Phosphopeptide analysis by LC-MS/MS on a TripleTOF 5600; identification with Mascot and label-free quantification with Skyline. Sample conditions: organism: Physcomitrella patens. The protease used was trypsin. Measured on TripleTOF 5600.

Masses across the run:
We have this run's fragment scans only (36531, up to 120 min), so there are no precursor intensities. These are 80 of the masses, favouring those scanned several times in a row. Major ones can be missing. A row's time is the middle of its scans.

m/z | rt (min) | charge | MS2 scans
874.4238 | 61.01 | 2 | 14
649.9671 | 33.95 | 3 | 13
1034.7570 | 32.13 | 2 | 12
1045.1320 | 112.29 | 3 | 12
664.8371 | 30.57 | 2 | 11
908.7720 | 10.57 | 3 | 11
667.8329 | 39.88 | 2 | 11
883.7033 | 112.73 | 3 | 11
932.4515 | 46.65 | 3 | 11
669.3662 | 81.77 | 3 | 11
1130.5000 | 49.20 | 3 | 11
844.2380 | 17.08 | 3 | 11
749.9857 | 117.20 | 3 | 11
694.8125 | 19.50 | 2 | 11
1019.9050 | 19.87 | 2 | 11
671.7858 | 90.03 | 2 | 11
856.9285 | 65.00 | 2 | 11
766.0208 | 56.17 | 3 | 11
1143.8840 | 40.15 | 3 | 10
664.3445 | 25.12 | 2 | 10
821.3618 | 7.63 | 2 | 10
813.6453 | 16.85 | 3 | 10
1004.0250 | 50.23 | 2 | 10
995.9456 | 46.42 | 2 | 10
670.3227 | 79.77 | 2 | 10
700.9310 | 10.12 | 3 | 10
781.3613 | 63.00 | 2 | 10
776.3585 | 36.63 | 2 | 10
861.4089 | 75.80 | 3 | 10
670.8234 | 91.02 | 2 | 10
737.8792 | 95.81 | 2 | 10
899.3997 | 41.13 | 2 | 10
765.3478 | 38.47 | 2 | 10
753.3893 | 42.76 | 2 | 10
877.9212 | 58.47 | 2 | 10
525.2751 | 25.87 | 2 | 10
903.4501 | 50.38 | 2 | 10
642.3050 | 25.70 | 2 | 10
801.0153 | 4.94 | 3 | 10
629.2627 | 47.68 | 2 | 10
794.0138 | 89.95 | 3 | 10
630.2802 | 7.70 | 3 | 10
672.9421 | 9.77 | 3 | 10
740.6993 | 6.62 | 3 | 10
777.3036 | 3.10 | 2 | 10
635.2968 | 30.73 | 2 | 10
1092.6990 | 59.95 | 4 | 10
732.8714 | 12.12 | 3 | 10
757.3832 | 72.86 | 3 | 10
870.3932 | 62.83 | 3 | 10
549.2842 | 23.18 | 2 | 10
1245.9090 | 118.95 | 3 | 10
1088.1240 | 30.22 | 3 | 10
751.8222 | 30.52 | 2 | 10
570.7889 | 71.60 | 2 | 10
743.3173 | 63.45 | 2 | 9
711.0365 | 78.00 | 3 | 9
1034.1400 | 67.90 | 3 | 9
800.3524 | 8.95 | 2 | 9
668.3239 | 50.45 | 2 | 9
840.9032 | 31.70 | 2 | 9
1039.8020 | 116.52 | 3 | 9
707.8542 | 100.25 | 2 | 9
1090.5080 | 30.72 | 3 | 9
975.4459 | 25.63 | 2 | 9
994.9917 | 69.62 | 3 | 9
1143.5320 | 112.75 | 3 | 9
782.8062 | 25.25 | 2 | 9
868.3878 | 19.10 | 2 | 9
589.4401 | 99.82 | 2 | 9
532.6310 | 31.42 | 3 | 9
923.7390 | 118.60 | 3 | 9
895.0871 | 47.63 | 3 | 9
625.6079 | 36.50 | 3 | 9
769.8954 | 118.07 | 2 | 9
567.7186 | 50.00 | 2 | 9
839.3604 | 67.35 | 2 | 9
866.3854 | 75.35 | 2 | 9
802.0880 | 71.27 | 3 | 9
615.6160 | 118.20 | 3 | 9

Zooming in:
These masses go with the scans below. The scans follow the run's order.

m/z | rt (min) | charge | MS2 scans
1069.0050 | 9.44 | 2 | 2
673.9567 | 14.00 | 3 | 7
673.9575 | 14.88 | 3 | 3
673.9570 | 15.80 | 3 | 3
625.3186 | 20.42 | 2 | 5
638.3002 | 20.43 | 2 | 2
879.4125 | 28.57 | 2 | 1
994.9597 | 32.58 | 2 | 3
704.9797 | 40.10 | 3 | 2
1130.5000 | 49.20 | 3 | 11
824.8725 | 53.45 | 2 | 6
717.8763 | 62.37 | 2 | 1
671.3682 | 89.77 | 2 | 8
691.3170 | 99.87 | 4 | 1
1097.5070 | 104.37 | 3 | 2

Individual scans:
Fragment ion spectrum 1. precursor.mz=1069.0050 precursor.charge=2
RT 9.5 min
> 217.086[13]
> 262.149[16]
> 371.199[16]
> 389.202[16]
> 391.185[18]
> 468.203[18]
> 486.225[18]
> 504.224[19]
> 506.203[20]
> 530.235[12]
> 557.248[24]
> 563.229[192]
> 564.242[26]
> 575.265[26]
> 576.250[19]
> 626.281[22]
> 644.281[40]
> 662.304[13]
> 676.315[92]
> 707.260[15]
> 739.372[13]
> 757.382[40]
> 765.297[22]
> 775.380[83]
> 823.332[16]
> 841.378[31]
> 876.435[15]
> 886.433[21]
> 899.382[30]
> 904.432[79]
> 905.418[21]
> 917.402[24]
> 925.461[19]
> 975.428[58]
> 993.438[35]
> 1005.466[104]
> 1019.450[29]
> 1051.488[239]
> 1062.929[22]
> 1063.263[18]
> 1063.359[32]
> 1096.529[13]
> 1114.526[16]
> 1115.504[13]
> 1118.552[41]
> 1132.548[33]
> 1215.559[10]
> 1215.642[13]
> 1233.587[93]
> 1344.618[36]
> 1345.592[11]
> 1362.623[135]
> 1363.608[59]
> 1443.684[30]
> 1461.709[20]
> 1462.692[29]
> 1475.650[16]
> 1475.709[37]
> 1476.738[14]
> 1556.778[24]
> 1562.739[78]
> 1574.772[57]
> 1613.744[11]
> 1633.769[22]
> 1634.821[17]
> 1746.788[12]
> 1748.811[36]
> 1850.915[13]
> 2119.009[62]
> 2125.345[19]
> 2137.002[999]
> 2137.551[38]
Proposed sequence: SSITDASLEDLTEVIGDEDK
How sure: confident
Ions assigned: 2137.002 p; 563.229 y5; 1362.623 b13; 1005.466 y9; 1233.587 b12; 676.315 y6; 775.380 b8; 904.432 b9; 1562.739 y14; 1574.772 b15; 1118.552 y10; 757.382 b8-H2O; 644.281 b7-H2O; 1475.709 y13; 1344.618 b13-H2O; 1748.811 y16; 1132.548 b11; 1443.684 b14-H2O; 1019.450 b10; 575.265 b6; 557.248 b6-H2O; 1556.778 b15-H2O; 1633.769 y15; 506.203 y4; 1461.709 b14; 504.224 b5; 391.185 y3; 486.225 b5-H2O; 371.199 b4-H2O; 389.202 b4; 1114.526 b11-H2O; 662.304 b7; 1345.592 y12-NH3; 1215.559 b12-H2O

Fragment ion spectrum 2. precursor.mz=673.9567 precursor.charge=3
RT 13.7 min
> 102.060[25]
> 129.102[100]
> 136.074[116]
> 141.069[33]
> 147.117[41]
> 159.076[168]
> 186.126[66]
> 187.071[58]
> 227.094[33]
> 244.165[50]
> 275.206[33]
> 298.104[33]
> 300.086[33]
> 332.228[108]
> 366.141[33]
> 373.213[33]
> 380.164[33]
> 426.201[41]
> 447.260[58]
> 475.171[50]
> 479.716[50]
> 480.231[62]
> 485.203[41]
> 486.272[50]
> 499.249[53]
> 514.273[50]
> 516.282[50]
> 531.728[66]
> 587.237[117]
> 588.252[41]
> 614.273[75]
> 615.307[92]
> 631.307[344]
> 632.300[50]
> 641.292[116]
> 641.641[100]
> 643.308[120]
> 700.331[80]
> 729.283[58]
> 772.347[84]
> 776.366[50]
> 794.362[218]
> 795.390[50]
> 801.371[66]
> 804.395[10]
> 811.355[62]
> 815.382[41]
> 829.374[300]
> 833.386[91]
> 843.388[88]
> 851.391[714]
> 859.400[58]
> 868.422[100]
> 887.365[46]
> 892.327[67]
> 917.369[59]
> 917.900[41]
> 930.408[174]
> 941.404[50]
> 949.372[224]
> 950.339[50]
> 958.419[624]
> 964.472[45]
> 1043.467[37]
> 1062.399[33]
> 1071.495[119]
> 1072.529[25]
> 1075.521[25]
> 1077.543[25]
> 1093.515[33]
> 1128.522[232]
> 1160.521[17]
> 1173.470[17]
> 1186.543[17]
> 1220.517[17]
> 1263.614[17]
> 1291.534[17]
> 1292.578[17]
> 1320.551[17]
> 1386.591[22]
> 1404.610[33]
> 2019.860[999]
Proposed sequence: DAEDRLEELGYDS[Phospho]DGKK
How sure: confident
Ions assigned: 2019.860 p; 851.391 y8-H3PO4; 958.419 b8; 631.307 y6-H3PO4; 829.374 b7; 1128.522 b10; 949.372 y8; 794.362 y7-H3PO4; 159.076 a2; 1071.495 b9; 587.237 b5; 641.292 p-H3PO4³⁺; 136.074 Y immonium; 332.228 y3; 129.102 y1-H2O; 868.422 y15-H3PO4²⁺; 700.331 b6; 186.126 int GK; 531.728 y9²⁺; 811.355 b7-H2O; 729.283 y6; 187.071 b2; 447.260 y4; 479.716 b8²⁺; 516.282 y5-H3PO4; 964.472 y9-H3PO4; 426.201 y8-H3PO4²⁺; 275.206 y2; 298.104 b3-H2O; 1093.515 y10-H3PO4; 1173.470 y10-H2O; 1320.551 y11

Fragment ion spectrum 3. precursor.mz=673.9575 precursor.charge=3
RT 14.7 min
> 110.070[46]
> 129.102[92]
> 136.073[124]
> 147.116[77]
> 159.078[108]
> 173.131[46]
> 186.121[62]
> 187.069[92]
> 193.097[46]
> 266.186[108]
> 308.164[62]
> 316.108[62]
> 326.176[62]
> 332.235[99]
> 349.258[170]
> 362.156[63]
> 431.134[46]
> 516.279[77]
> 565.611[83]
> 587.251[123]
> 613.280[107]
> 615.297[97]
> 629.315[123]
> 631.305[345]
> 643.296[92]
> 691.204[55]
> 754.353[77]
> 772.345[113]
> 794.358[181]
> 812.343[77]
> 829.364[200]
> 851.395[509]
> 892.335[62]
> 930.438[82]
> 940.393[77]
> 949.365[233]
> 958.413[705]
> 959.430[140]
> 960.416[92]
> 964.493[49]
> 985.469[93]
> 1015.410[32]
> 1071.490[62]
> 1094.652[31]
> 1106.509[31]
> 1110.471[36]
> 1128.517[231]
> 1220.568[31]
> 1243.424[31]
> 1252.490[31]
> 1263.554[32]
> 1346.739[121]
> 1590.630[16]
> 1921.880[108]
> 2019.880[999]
Same precursor as scan 2. Recurring here: that scan's b2, b5, b7, b8, b9, b10, y3 and y8.
Proposed sequence: DAEDRLEELGYDS[Phospho]DGKK
How sure: confident
Ions assigned: 958.413 b8; 851.395 y8-H3PO4; 631.305 y6-H3PO4; 949.365 y8; 1128.517 b10; 829.364 b7; 794.358 y7-H3PO4; 136.073 Y immonium; 587.251 b5; 159.078 a2; 332.235 y3; 129.102 y1-H2O; 187.069 b2; 516.279 y5-H3PO4; 812.343 b7-NH3; 940.393 b8-H2O; 186.121 int GK; 316.108 b3; 892.335 y7; 1071.490 b9; 964.493 y9-H3PO4; 431.134 b4; 1590.630 b14-H3PO4

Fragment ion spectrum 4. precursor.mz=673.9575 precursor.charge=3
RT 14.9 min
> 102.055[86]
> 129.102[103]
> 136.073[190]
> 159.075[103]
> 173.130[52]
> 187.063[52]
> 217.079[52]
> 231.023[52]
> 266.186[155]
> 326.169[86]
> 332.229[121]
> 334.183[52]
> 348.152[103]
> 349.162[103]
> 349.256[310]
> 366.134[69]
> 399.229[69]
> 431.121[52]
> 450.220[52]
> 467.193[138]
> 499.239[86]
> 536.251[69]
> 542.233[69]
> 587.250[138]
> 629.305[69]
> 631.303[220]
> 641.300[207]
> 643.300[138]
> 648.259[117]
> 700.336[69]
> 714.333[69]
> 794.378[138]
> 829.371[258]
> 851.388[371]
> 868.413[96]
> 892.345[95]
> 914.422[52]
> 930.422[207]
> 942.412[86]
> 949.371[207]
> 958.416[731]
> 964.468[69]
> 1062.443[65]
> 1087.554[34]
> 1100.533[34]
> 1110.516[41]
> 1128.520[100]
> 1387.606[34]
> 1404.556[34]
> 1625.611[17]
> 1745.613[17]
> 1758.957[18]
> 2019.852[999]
Same precursor as scan 3 and at about the same time. Recurring here: scan 3's b5, b7, b8, b10, y3, y7 and y8.
Proposed sequence: DAEDRLEELGYDS[Phospho]DGKK
How sure: confident
Ions assigned: 2019.852 p; 958.416 b8; 851.388 y8-H3PO4; 829.371 b7; 631.303 y6-H3PO4; 641.300 p-H3PO4³⁺; 930.422 a8; 949.371 y8; 587.250 b5; 794.378 y7-H3PO4; 332.229 y3; 129.102 y1-H2O; 159.075 a2; 1128.520 b10; 868.413 y15-H3PO4²⁺; 892.345 y7; 102.055 E immonium; 700.336 b6; 536.251 b9²⁺; 964.468 y9-H3PO4; 1062.443 y9; 1110.516 b10-H2O; 1100.533 a10

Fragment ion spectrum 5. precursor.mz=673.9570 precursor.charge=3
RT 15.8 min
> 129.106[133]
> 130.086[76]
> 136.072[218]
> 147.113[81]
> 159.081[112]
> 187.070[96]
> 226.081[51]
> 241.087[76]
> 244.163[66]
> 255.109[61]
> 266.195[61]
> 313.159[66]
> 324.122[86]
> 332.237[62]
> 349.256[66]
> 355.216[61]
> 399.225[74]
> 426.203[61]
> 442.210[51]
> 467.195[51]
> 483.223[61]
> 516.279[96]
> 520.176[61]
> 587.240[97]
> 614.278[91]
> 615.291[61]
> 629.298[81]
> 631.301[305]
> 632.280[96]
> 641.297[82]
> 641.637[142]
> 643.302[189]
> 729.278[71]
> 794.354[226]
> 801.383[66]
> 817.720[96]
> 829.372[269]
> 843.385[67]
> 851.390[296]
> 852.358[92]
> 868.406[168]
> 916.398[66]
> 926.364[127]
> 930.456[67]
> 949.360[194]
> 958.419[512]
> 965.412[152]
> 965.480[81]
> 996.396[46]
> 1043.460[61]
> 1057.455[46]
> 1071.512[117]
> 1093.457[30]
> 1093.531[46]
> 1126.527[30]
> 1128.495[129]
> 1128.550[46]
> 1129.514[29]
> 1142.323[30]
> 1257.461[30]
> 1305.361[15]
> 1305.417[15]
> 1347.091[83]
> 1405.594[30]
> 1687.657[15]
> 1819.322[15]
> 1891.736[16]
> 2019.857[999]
The same precursor as scan 2, but 2 min later. Recurring here: that scan's b2, b5, b7, b8, b9, y6 and y8.
Proposed sequence: DAEDRLEELGYDS[Phospho]DGKK
How sure: confident
Ions assigned: 2019.857 p; 958.419 b8; 631.301 y6-H3PO4; 851.390 y8-H3PO4; 829.372 b7; 794.354 y7-H3PO4; 949.360 y8; 868.406 y15-H3PO4²⁺; 641.637 p-H3PO4³⁺+i; 1128.495 b10; 1071.512 b9; 587.240 b5; 187.070 b2; 516.279 y5-H3PO4; 641.297 p-H3PO4³⁺; 147.113 y1; 130.086 y1-NH3; 729.278 y6; 426.203 y8-H3PO4²⁺; 1093.531 y10-H3PO4

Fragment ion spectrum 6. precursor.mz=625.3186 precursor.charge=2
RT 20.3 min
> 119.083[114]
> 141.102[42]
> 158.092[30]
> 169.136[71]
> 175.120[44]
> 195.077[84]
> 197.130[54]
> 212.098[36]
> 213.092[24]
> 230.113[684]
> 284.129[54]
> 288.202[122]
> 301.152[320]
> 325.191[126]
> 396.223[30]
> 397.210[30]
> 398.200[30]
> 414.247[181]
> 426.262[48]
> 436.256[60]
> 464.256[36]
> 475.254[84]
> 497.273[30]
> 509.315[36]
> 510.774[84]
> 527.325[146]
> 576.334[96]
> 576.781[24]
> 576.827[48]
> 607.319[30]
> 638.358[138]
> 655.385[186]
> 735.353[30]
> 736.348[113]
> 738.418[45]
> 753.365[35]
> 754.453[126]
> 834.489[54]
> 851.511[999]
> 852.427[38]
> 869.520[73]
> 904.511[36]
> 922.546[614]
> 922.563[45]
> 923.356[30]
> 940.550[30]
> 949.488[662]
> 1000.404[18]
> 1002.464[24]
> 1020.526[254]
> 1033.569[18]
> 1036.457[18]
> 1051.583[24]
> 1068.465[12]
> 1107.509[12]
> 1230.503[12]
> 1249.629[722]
Proposed sequence: TQAPVQLGS[Phospho]LR
How sure: confident
Ions assigned: 851.511 y8-H3PO4; 1249.629 p; 230.113 b2; 949.488 y8; 922.546 y9-H3PO4; 301.152 b3; 1020.526 y9; 655.385 y6-H3PO4; 414.247 y4-H3PO4; 527.325 y5-H3PO4; 754.453 y7-H3PO4; 288.202 y2; 736.348 y6-NH3; 576.334 p-H3PO4²⁺; 475.254 y8²⁺; 510.774 y9²⁺; 169.136 int PV-CO; 284.129 b3-NH3; 197.130 int PV; 426.262 y8-H3PO4²⁺; 738.418 b7; 175.120 y1; 852.427 y7; 753.365 y6; 398.200 b4; 497.273 b5; 158.092 y1-NH3; 396.223 int QAPV; 607.319 b6-H2O; 735.353 y6-H2O

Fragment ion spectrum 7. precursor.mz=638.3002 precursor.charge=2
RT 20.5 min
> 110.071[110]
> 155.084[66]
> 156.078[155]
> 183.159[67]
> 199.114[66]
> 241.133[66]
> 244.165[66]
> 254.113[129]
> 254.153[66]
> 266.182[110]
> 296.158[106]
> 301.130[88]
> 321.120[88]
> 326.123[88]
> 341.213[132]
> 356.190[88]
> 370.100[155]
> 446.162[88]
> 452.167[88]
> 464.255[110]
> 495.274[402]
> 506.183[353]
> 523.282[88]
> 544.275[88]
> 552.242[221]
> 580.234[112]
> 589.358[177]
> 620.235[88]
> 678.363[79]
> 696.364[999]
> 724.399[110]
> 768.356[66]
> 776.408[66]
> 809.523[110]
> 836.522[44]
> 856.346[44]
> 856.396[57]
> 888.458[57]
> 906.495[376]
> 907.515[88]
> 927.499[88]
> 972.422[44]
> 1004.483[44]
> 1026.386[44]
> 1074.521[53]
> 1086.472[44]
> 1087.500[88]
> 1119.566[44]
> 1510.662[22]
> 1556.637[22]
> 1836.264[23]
Proposed sequence: STT[Phospho]PIPGVSSLH
How sure: possible
Other possibilities: S[Phospho]TTPIPGVSSLH (unlikely)
The peaks do not settle the modification site.
Ions assigned (top candidate): 696.364 y7; 495.274 y10-H3PO4²⁺; 906.495 y9; 552.242 a5; 156.078 y1; 370.100 b3; 580.234 b5; 110.071 H immonium; 356.190 y3; 1087.500 y10; 678.363 y7-H2O

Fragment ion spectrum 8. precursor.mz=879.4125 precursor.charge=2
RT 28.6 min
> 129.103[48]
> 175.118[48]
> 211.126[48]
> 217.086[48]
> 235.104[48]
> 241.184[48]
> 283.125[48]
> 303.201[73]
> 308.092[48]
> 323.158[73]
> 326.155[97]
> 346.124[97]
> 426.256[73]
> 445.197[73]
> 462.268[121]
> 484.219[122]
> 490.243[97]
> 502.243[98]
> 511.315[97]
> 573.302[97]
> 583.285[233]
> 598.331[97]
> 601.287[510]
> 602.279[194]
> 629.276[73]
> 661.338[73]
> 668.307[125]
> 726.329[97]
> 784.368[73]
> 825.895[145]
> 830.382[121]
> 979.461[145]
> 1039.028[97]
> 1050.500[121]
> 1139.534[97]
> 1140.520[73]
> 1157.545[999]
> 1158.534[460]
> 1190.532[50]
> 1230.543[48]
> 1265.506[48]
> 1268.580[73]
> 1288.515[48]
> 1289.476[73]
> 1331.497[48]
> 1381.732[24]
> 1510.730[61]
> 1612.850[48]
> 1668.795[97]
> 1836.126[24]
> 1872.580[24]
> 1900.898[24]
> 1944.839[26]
Proposed sequence: TEDVGVPNNNVELESAA
How sure: probable
Ions assigned: 1157.545 y11; 601.287 b6; 668.307 int PNNNVE; 346.124 b3; 490.243 y5; 1139.534 b11; 1668.795 b16; 445.197 b4; 1140.520 y11-NH3; 1268.580 b12; 1510.730 b14

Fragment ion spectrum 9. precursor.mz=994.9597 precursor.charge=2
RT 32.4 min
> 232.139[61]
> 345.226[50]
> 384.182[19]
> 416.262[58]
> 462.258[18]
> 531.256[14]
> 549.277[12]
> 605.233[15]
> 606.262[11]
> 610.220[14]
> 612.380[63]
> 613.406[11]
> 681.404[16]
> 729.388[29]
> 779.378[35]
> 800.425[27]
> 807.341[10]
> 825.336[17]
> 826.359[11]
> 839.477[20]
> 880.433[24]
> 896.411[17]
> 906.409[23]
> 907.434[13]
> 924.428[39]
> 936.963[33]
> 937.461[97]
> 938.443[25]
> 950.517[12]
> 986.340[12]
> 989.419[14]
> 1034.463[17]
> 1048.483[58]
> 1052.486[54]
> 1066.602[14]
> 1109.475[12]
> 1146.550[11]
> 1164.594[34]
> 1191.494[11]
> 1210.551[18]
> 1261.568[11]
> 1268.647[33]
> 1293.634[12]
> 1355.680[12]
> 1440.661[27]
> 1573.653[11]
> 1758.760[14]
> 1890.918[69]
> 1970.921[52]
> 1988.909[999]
Proposed sequence: ATQTFM[Oxidation]EVQGTS[Phospho]PVALGR
How sure: confident
Ions assigned: 937.461 y9; 612.380 y6; 232.139 y2; 1048.483 y10-NH3; 416.262 y4; 1052.486 b9; 345.226 y3; 924.428 b8; 779.378 y7; 1164.594 y11; 1440.661 y13; 880.433 y8; 906.409 b8-H2O; 839.477 y9-H3PO4; 384.182 b4-H2O; 1210.551 b11; 1034.463 b9-H2O; 825.336 b7; 681.404 y7-H3PO4; 531.256 b5-H2O; 1066.602 y11-H3PO4; 549.277 b5; 1109.475 b10; 1293.634 y12; 1146.550 y11-H2O; 1573.653 b14; 807.341 b7-H2O

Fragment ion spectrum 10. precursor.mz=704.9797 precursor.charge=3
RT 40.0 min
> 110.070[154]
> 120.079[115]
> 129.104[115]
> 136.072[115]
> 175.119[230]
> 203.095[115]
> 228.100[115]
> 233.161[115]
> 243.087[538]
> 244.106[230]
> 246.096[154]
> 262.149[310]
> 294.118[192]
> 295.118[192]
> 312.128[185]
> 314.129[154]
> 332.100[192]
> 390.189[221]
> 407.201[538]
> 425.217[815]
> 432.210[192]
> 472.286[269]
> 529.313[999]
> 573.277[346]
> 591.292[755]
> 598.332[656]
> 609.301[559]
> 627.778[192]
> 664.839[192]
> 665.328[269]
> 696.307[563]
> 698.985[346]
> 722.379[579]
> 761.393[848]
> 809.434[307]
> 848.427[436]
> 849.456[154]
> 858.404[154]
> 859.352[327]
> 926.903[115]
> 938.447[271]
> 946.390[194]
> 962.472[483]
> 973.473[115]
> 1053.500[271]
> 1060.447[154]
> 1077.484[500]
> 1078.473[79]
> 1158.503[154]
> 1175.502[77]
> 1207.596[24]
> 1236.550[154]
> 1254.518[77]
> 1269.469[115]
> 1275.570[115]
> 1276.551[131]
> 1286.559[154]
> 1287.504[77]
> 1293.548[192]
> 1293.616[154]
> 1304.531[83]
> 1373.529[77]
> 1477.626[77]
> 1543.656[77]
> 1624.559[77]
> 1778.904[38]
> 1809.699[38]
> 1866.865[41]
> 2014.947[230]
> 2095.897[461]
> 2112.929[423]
Proposed sequence: HSSLPSLSEDNSYS[Phospho]GPLSR
How sure: confident
Ions assigned: 529.313 y5; 761.393 y7-H3PO4; 425.217 b4; 591.292 b6-H2O; 598.332 y6-H3PO4; 722.379 b7; 696.307 y6; 609.301 b6; 407.201 b4-H2O; 1077.484 y10-H3PO4; 962.472 y9-H3PO4; 848.427 y8-H3PO4; 2112.929 p; 698.985 p-H2O³⁺; 262.149 y2; 938.447 b9; 1053.500 b10; 472.286 y4; 175.119 y1; 946.390 y8; 1293.548 y12-H3PO4; 294.118 b3-H2O; 627.778 b12²⁺; 312.128 b3; 110.070 H immonium; 1060.447 y9; 1236.550 b12-H2O; 1304.531 y11; 1287.504 y11-NH3; 1373.529 y12-H2O; 1543.656 b15-H3PO4

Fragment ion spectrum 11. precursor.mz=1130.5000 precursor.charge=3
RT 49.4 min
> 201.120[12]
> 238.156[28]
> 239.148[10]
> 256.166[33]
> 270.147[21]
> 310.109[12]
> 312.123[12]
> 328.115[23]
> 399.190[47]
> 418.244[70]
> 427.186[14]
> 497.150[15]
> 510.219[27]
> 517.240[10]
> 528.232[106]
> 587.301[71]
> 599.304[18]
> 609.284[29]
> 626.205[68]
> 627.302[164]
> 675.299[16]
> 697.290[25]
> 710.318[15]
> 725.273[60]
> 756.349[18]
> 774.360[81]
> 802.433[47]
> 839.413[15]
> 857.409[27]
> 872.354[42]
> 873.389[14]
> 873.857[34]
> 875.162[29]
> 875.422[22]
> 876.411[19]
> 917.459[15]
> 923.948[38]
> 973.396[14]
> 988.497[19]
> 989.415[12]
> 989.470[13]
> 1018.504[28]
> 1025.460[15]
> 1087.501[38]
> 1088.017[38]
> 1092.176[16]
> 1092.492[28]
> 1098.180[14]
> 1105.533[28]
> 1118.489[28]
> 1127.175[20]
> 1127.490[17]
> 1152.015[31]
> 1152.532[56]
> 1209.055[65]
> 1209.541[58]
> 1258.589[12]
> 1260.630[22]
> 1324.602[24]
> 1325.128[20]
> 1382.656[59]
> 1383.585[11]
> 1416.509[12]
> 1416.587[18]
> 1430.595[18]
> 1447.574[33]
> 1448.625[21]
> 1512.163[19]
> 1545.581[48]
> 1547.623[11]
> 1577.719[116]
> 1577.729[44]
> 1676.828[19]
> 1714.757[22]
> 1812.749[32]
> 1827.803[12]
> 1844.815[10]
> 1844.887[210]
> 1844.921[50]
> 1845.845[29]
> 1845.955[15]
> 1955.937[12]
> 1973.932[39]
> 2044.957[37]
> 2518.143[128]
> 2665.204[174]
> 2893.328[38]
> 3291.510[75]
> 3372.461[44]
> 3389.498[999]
Proposed sequence: SLS[Phospho]EEVFTNEEAEPAVGTENASTDSKPDEVK
How sure: likely
Other possibilities: S[Phospho]LSEEVFTNEEAEPAVGTENASTDSKPDEVK (unlikely)
The peaks do not settle the modification site.
Ions assigned (top candidate): 3389.498 p; 1844.887 y18; 2665.204 y25; 627.302 b6-H3PO4; 2518.143 y24; 528.232 b5-H3PO4; 774.360 b7-H3PO4; 587.301 y5; 626.205 b5; 1209.055 y23²⁺; 725.273 b6; 1382.656 y26²⁺; 1545.581 b13; 802.433 y7; 399.190 b4-H3PO4; 1577.729 y15; 872.354 b7; 1973.932 y19; 2893.328 y27; 1087.501 y21²⁺; 2044.957 y20; 1812.749 b16; 1152.015 y22²⁺; 1018.504 y9; 1118.489 b10-H3PO4; 1105.533 y10; 1324.602 y25-NH3²⁺; 1714.757 b16-H3PO4; 875.422 b8-H3PO4; 270.147 b3-H3PO4; 1676.828 y16; 917.459 y8; 973.396 b8; 989.470 b9-H3PO4; 201.120 b2; 1955.937 y19-H2O

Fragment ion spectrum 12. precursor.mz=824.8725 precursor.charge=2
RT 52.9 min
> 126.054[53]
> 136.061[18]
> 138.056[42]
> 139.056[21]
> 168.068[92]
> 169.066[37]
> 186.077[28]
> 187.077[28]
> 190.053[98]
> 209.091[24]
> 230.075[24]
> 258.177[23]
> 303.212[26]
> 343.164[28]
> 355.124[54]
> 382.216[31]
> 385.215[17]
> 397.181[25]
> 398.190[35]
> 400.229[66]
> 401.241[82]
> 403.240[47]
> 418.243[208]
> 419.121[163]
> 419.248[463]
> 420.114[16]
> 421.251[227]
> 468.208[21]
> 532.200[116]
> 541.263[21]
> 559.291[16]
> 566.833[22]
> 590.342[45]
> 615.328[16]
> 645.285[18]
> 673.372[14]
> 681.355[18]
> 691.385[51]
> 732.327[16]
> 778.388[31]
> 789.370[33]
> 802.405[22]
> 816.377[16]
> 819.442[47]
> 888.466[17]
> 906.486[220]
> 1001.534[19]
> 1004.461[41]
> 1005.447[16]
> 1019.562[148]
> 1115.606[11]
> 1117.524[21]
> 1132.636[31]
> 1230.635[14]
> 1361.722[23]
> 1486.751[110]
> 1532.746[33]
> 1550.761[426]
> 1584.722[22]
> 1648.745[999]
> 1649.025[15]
Proposed sequence: [Acetyl]-M[Oxidation]NDLLSQTFS[Phospho]ARK
How sure: probable
Other possibilities: [Acetyl]-M[Oxidation]NDLLSQT[Phospho]FSARK (unlikely)
The peaks do not settle the modification site.
Ions assigned (top candidate): 1648.745 p; 906.486 y8-H3PO4; 419.121 b3; 1019.562 y9-H3PO4; 532.200 b4; 190.053 b1; 355.124 b3-CH4SO; 691.385 y6-H3PO4; 819.442 y7-H3PO4; 590.342 y5-H3PO4; 1004.461 y8; 789.370 y6; 1132.636 y10-H3PO4; 343.164 int NDL; 303.212 y2; 1361.722 y12-H3PO4; 566.833 y10-H3PO4²⁺; 1117.524 y9; 468.208 b4-CH4SO; 645.285 b5; 681.355 y12-H3PO4²⁺; 732.327 b6; 1230.635 y10

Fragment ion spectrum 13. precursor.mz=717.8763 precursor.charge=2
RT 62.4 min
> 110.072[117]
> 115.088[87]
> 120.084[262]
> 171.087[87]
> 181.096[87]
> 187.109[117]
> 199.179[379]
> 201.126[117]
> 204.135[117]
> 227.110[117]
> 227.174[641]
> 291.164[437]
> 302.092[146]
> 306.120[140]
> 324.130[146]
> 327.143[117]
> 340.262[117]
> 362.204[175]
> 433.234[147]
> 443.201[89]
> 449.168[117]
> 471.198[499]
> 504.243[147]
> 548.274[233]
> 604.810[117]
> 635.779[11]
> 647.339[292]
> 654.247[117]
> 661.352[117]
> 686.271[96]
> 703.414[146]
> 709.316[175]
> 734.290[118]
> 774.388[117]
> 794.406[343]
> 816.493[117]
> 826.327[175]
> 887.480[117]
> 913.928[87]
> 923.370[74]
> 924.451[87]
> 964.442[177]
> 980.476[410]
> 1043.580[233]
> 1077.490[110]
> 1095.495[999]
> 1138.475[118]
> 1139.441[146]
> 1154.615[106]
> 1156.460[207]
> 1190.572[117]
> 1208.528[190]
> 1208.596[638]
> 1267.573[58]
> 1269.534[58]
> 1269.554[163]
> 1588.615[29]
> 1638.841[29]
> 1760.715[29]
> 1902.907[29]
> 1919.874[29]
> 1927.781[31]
Proposed sequence: LLIDGEFVDAASGK
How sure: confident
Ions assigned: 1095.495 y11; 227.174 b2; 1208.596 y12; 291.164 y3; 980.476 y10; 199.179 a2; 794.406 y8; 647.339 y7; 548.274 y6; 362.204 y4; 433.234 y5; 340.262 b3; 1190.572 y12-H2O; 187.109 y2-NH3; 204.135 y2; 449.168 int DGEF; 887.480 b8; 1077.490 y11-H2O

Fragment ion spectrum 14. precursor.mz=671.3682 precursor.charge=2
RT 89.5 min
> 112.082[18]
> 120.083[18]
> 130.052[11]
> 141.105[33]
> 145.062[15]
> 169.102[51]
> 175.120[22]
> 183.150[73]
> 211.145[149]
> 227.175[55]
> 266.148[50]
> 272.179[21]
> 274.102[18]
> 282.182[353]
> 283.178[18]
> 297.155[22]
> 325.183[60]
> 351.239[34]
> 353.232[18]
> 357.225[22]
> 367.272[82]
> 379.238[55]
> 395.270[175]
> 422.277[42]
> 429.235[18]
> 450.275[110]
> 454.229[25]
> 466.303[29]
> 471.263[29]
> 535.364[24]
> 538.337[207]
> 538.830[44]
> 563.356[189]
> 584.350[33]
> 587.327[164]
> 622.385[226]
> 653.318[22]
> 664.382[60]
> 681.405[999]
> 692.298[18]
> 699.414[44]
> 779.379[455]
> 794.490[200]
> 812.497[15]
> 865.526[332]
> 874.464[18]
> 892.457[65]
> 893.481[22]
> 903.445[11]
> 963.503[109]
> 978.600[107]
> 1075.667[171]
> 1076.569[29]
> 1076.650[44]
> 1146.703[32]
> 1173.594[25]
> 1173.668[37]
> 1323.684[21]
Proposed sequence: PAPLAIPINLS[Phospho]R
How sure: confident
Ions assigned: 681.405 y6-H3PO4; 779.379 y6; 282.182 int APL; 865.526 y8-H3PO4; 622.385 p-H3PO4²⁺; 538.337 y10-H3PO4²⁺; 794.490 y7-H3PO4; 563.356 b6; 1075.667 y10-H3PO4; 587.327 y10²⁺; 211.145 int PL; 450.275 b5; 963.503 y8; 978.600 y9-H3PO4; 183.150 int PL-CO; 892.457 y7; 379.238 b4; 266.148 b3; 422.277 a5; 351.239 a4; 141.105 a2; 584.350 y5-H3PO4; 1146.703 y11-H3PO4; 1076.569 y9; 471.263 y4-H3PO4; 535.364 a6; 175.120 y1; 357.225 y3-H3PO4; 874.464 y7-H2O

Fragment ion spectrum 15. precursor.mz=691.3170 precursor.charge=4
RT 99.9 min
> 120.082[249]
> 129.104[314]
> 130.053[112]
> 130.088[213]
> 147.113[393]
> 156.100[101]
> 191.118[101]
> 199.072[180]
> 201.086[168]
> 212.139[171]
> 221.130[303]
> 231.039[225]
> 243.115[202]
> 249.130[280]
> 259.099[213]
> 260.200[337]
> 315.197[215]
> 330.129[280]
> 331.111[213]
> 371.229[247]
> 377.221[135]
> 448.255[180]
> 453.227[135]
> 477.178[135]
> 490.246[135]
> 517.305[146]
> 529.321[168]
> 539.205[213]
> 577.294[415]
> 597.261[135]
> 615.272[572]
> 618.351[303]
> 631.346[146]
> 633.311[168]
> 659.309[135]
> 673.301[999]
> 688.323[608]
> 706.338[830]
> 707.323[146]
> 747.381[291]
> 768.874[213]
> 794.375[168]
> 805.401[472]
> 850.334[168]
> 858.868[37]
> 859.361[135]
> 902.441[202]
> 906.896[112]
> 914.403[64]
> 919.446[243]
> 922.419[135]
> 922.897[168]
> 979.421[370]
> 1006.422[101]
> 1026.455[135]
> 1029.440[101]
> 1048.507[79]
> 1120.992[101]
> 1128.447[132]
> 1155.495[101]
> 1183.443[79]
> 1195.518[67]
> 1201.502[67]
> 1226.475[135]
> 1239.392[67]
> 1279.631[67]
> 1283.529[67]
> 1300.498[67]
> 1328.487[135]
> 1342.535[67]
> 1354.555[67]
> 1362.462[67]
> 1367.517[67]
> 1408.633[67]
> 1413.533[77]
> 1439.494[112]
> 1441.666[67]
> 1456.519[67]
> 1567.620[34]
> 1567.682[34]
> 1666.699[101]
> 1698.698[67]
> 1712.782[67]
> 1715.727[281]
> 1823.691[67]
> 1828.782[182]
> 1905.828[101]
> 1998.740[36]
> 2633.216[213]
Proposed sequence: KTFAEEVNQAFRDAC[Glutathione]ETEQLK
How sure: probable
Ions assigned: 706.338 b6; 688.323 b6-H2O; 615.272 y13³⁺; 805.401 b7; 577.294 b5; 147.113 y1; 979.421 y14²⁺; 260.200 y2; 129.104 y1-H2O; 618.351 y5; 747.381 y6; 1715.727 y12; 330.129 int AEE; 120.082 F immonium; 371.229 y3-NH3; 919.446 b8; 130.088 y1-NH3; 768.874 b13²⁺; 902.441 b8-NH3; 448.255 b4; 212.139 b2-H2O; 201.086 int AE; 633.311 b11²⁺; 517.305 y4; 922.419 y13²⁺; 377.221 b3; 597.261 y18⁴⁺; 1698.698 y12-NH3

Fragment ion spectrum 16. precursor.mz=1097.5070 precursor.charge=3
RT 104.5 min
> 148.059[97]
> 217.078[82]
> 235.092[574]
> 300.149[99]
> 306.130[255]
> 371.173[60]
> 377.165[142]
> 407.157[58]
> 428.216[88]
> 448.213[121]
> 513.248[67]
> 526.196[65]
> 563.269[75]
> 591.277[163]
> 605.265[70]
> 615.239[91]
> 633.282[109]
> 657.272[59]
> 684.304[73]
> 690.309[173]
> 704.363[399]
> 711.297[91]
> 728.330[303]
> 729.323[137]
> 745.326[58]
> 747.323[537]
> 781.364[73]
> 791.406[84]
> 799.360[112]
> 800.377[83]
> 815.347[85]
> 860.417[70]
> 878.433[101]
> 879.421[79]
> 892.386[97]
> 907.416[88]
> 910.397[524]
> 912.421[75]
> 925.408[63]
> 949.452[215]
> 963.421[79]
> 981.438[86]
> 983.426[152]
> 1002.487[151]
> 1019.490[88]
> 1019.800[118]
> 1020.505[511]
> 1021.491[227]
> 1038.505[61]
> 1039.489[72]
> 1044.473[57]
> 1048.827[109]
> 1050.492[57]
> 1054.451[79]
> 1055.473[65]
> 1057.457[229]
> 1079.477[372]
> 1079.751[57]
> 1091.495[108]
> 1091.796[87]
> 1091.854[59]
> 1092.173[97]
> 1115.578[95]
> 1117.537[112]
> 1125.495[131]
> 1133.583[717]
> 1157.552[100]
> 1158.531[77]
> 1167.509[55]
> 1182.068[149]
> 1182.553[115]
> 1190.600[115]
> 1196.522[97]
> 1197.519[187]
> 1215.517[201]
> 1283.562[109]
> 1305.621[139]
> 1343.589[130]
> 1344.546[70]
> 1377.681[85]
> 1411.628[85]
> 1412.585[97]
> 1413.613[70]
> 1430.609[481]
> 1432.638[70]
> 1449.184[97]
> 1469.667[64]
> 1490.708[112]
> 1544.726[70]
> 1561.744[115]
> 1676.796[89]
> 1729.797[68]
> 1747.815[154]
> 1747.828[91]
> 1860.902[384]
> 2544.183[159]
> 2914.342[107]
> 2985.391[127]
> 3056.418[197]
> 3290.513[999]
Proposed sequence: LADQYLSSAALGDANADAISQGTFYGGGQAAASE
How sure: confident
Ions assigned: 3290.513 p; 1133.583 b11; 235.092 y2; 747.323 y9; 910.397 y10; 1020.505 b10; 1430.609 y15; 704.363 b6; 1860.902 b19; 306.130 y3; 1057.457 y11; 949.452 b9; 1215.517 y13; 3056.418 b32; 1197.519 y13-H2O; 690.309 y8; 591.277 b5; 2544.183 b25; 1747.815 b18; 1002.487 b10-H2O; 377.165 y4; 1305.621 b13; 729.323 y9-H2O; 1343.589 y14; 2985.391 b31; 1561.744 b16; 1190.600 b12; 1490.708 b15; 633.282 y7; 1091.495 p-H2O³⁺; 2914.342 b30; 878.433 b8; 892.386 y10-H2O; 148.059 y1; 1412.585 y15-H2O; 1115.578 b11-H2O; 1676.796 b17; 428.216 b4; 791.406 b7; 217.078 y2-H2O; 860.417 b8-H2O; 1413.613 y15-NH3; 1544.726 b16-NH3; 1729.797 y18; 407.157 int DQY

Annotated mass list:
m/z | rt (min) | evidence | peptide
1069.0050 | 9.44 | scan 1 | SSITDASLEDLTEVIGDEDK
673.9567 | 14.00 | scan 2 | DAEDRLEELGYDS[Phospho]DGKK
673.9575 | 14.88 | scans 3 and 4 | DAEDRLEELGYDS[Phospho]DGKK
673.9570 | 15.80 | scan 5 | DAEDRLEELGYDS[Phospho]DGKK
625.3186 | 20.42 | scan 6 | TQAPVQLGS[Phospho]LR
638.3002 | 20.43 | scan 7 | STT[Phospho]PIPGVSSLH (only a guess)
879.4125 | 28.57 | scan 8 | TEDVGVPNNNVELESAA
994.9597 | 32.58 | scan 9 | ATQTFM[Oxidation]EVQGTS[Phospho]PVALGR
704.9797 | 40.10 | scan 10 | HSSLPSLSEDNSYS[Phospho]GPLSR
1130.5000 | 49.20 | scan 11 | SLS[Phospho]EEVFTNEEAEPAVGTENASTDSKPDEVK (site uncertain)
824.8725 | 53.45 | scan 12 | [Acetyl]-M[Oxidation]NDLLSQTFS[Phospho]ARK (site uncertain)
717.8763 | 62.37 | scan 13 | LLIDGEFVDAASGK
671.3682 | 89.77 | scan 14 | PAPLAIPINLS[Phospho]R
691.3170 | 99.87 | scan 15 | KTFAEEVNQAFRDAC[Glutathione]ETEQLK
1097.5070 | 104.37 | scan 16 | LADQYLSSAALGDANADAISQGTFYGGGQAAASE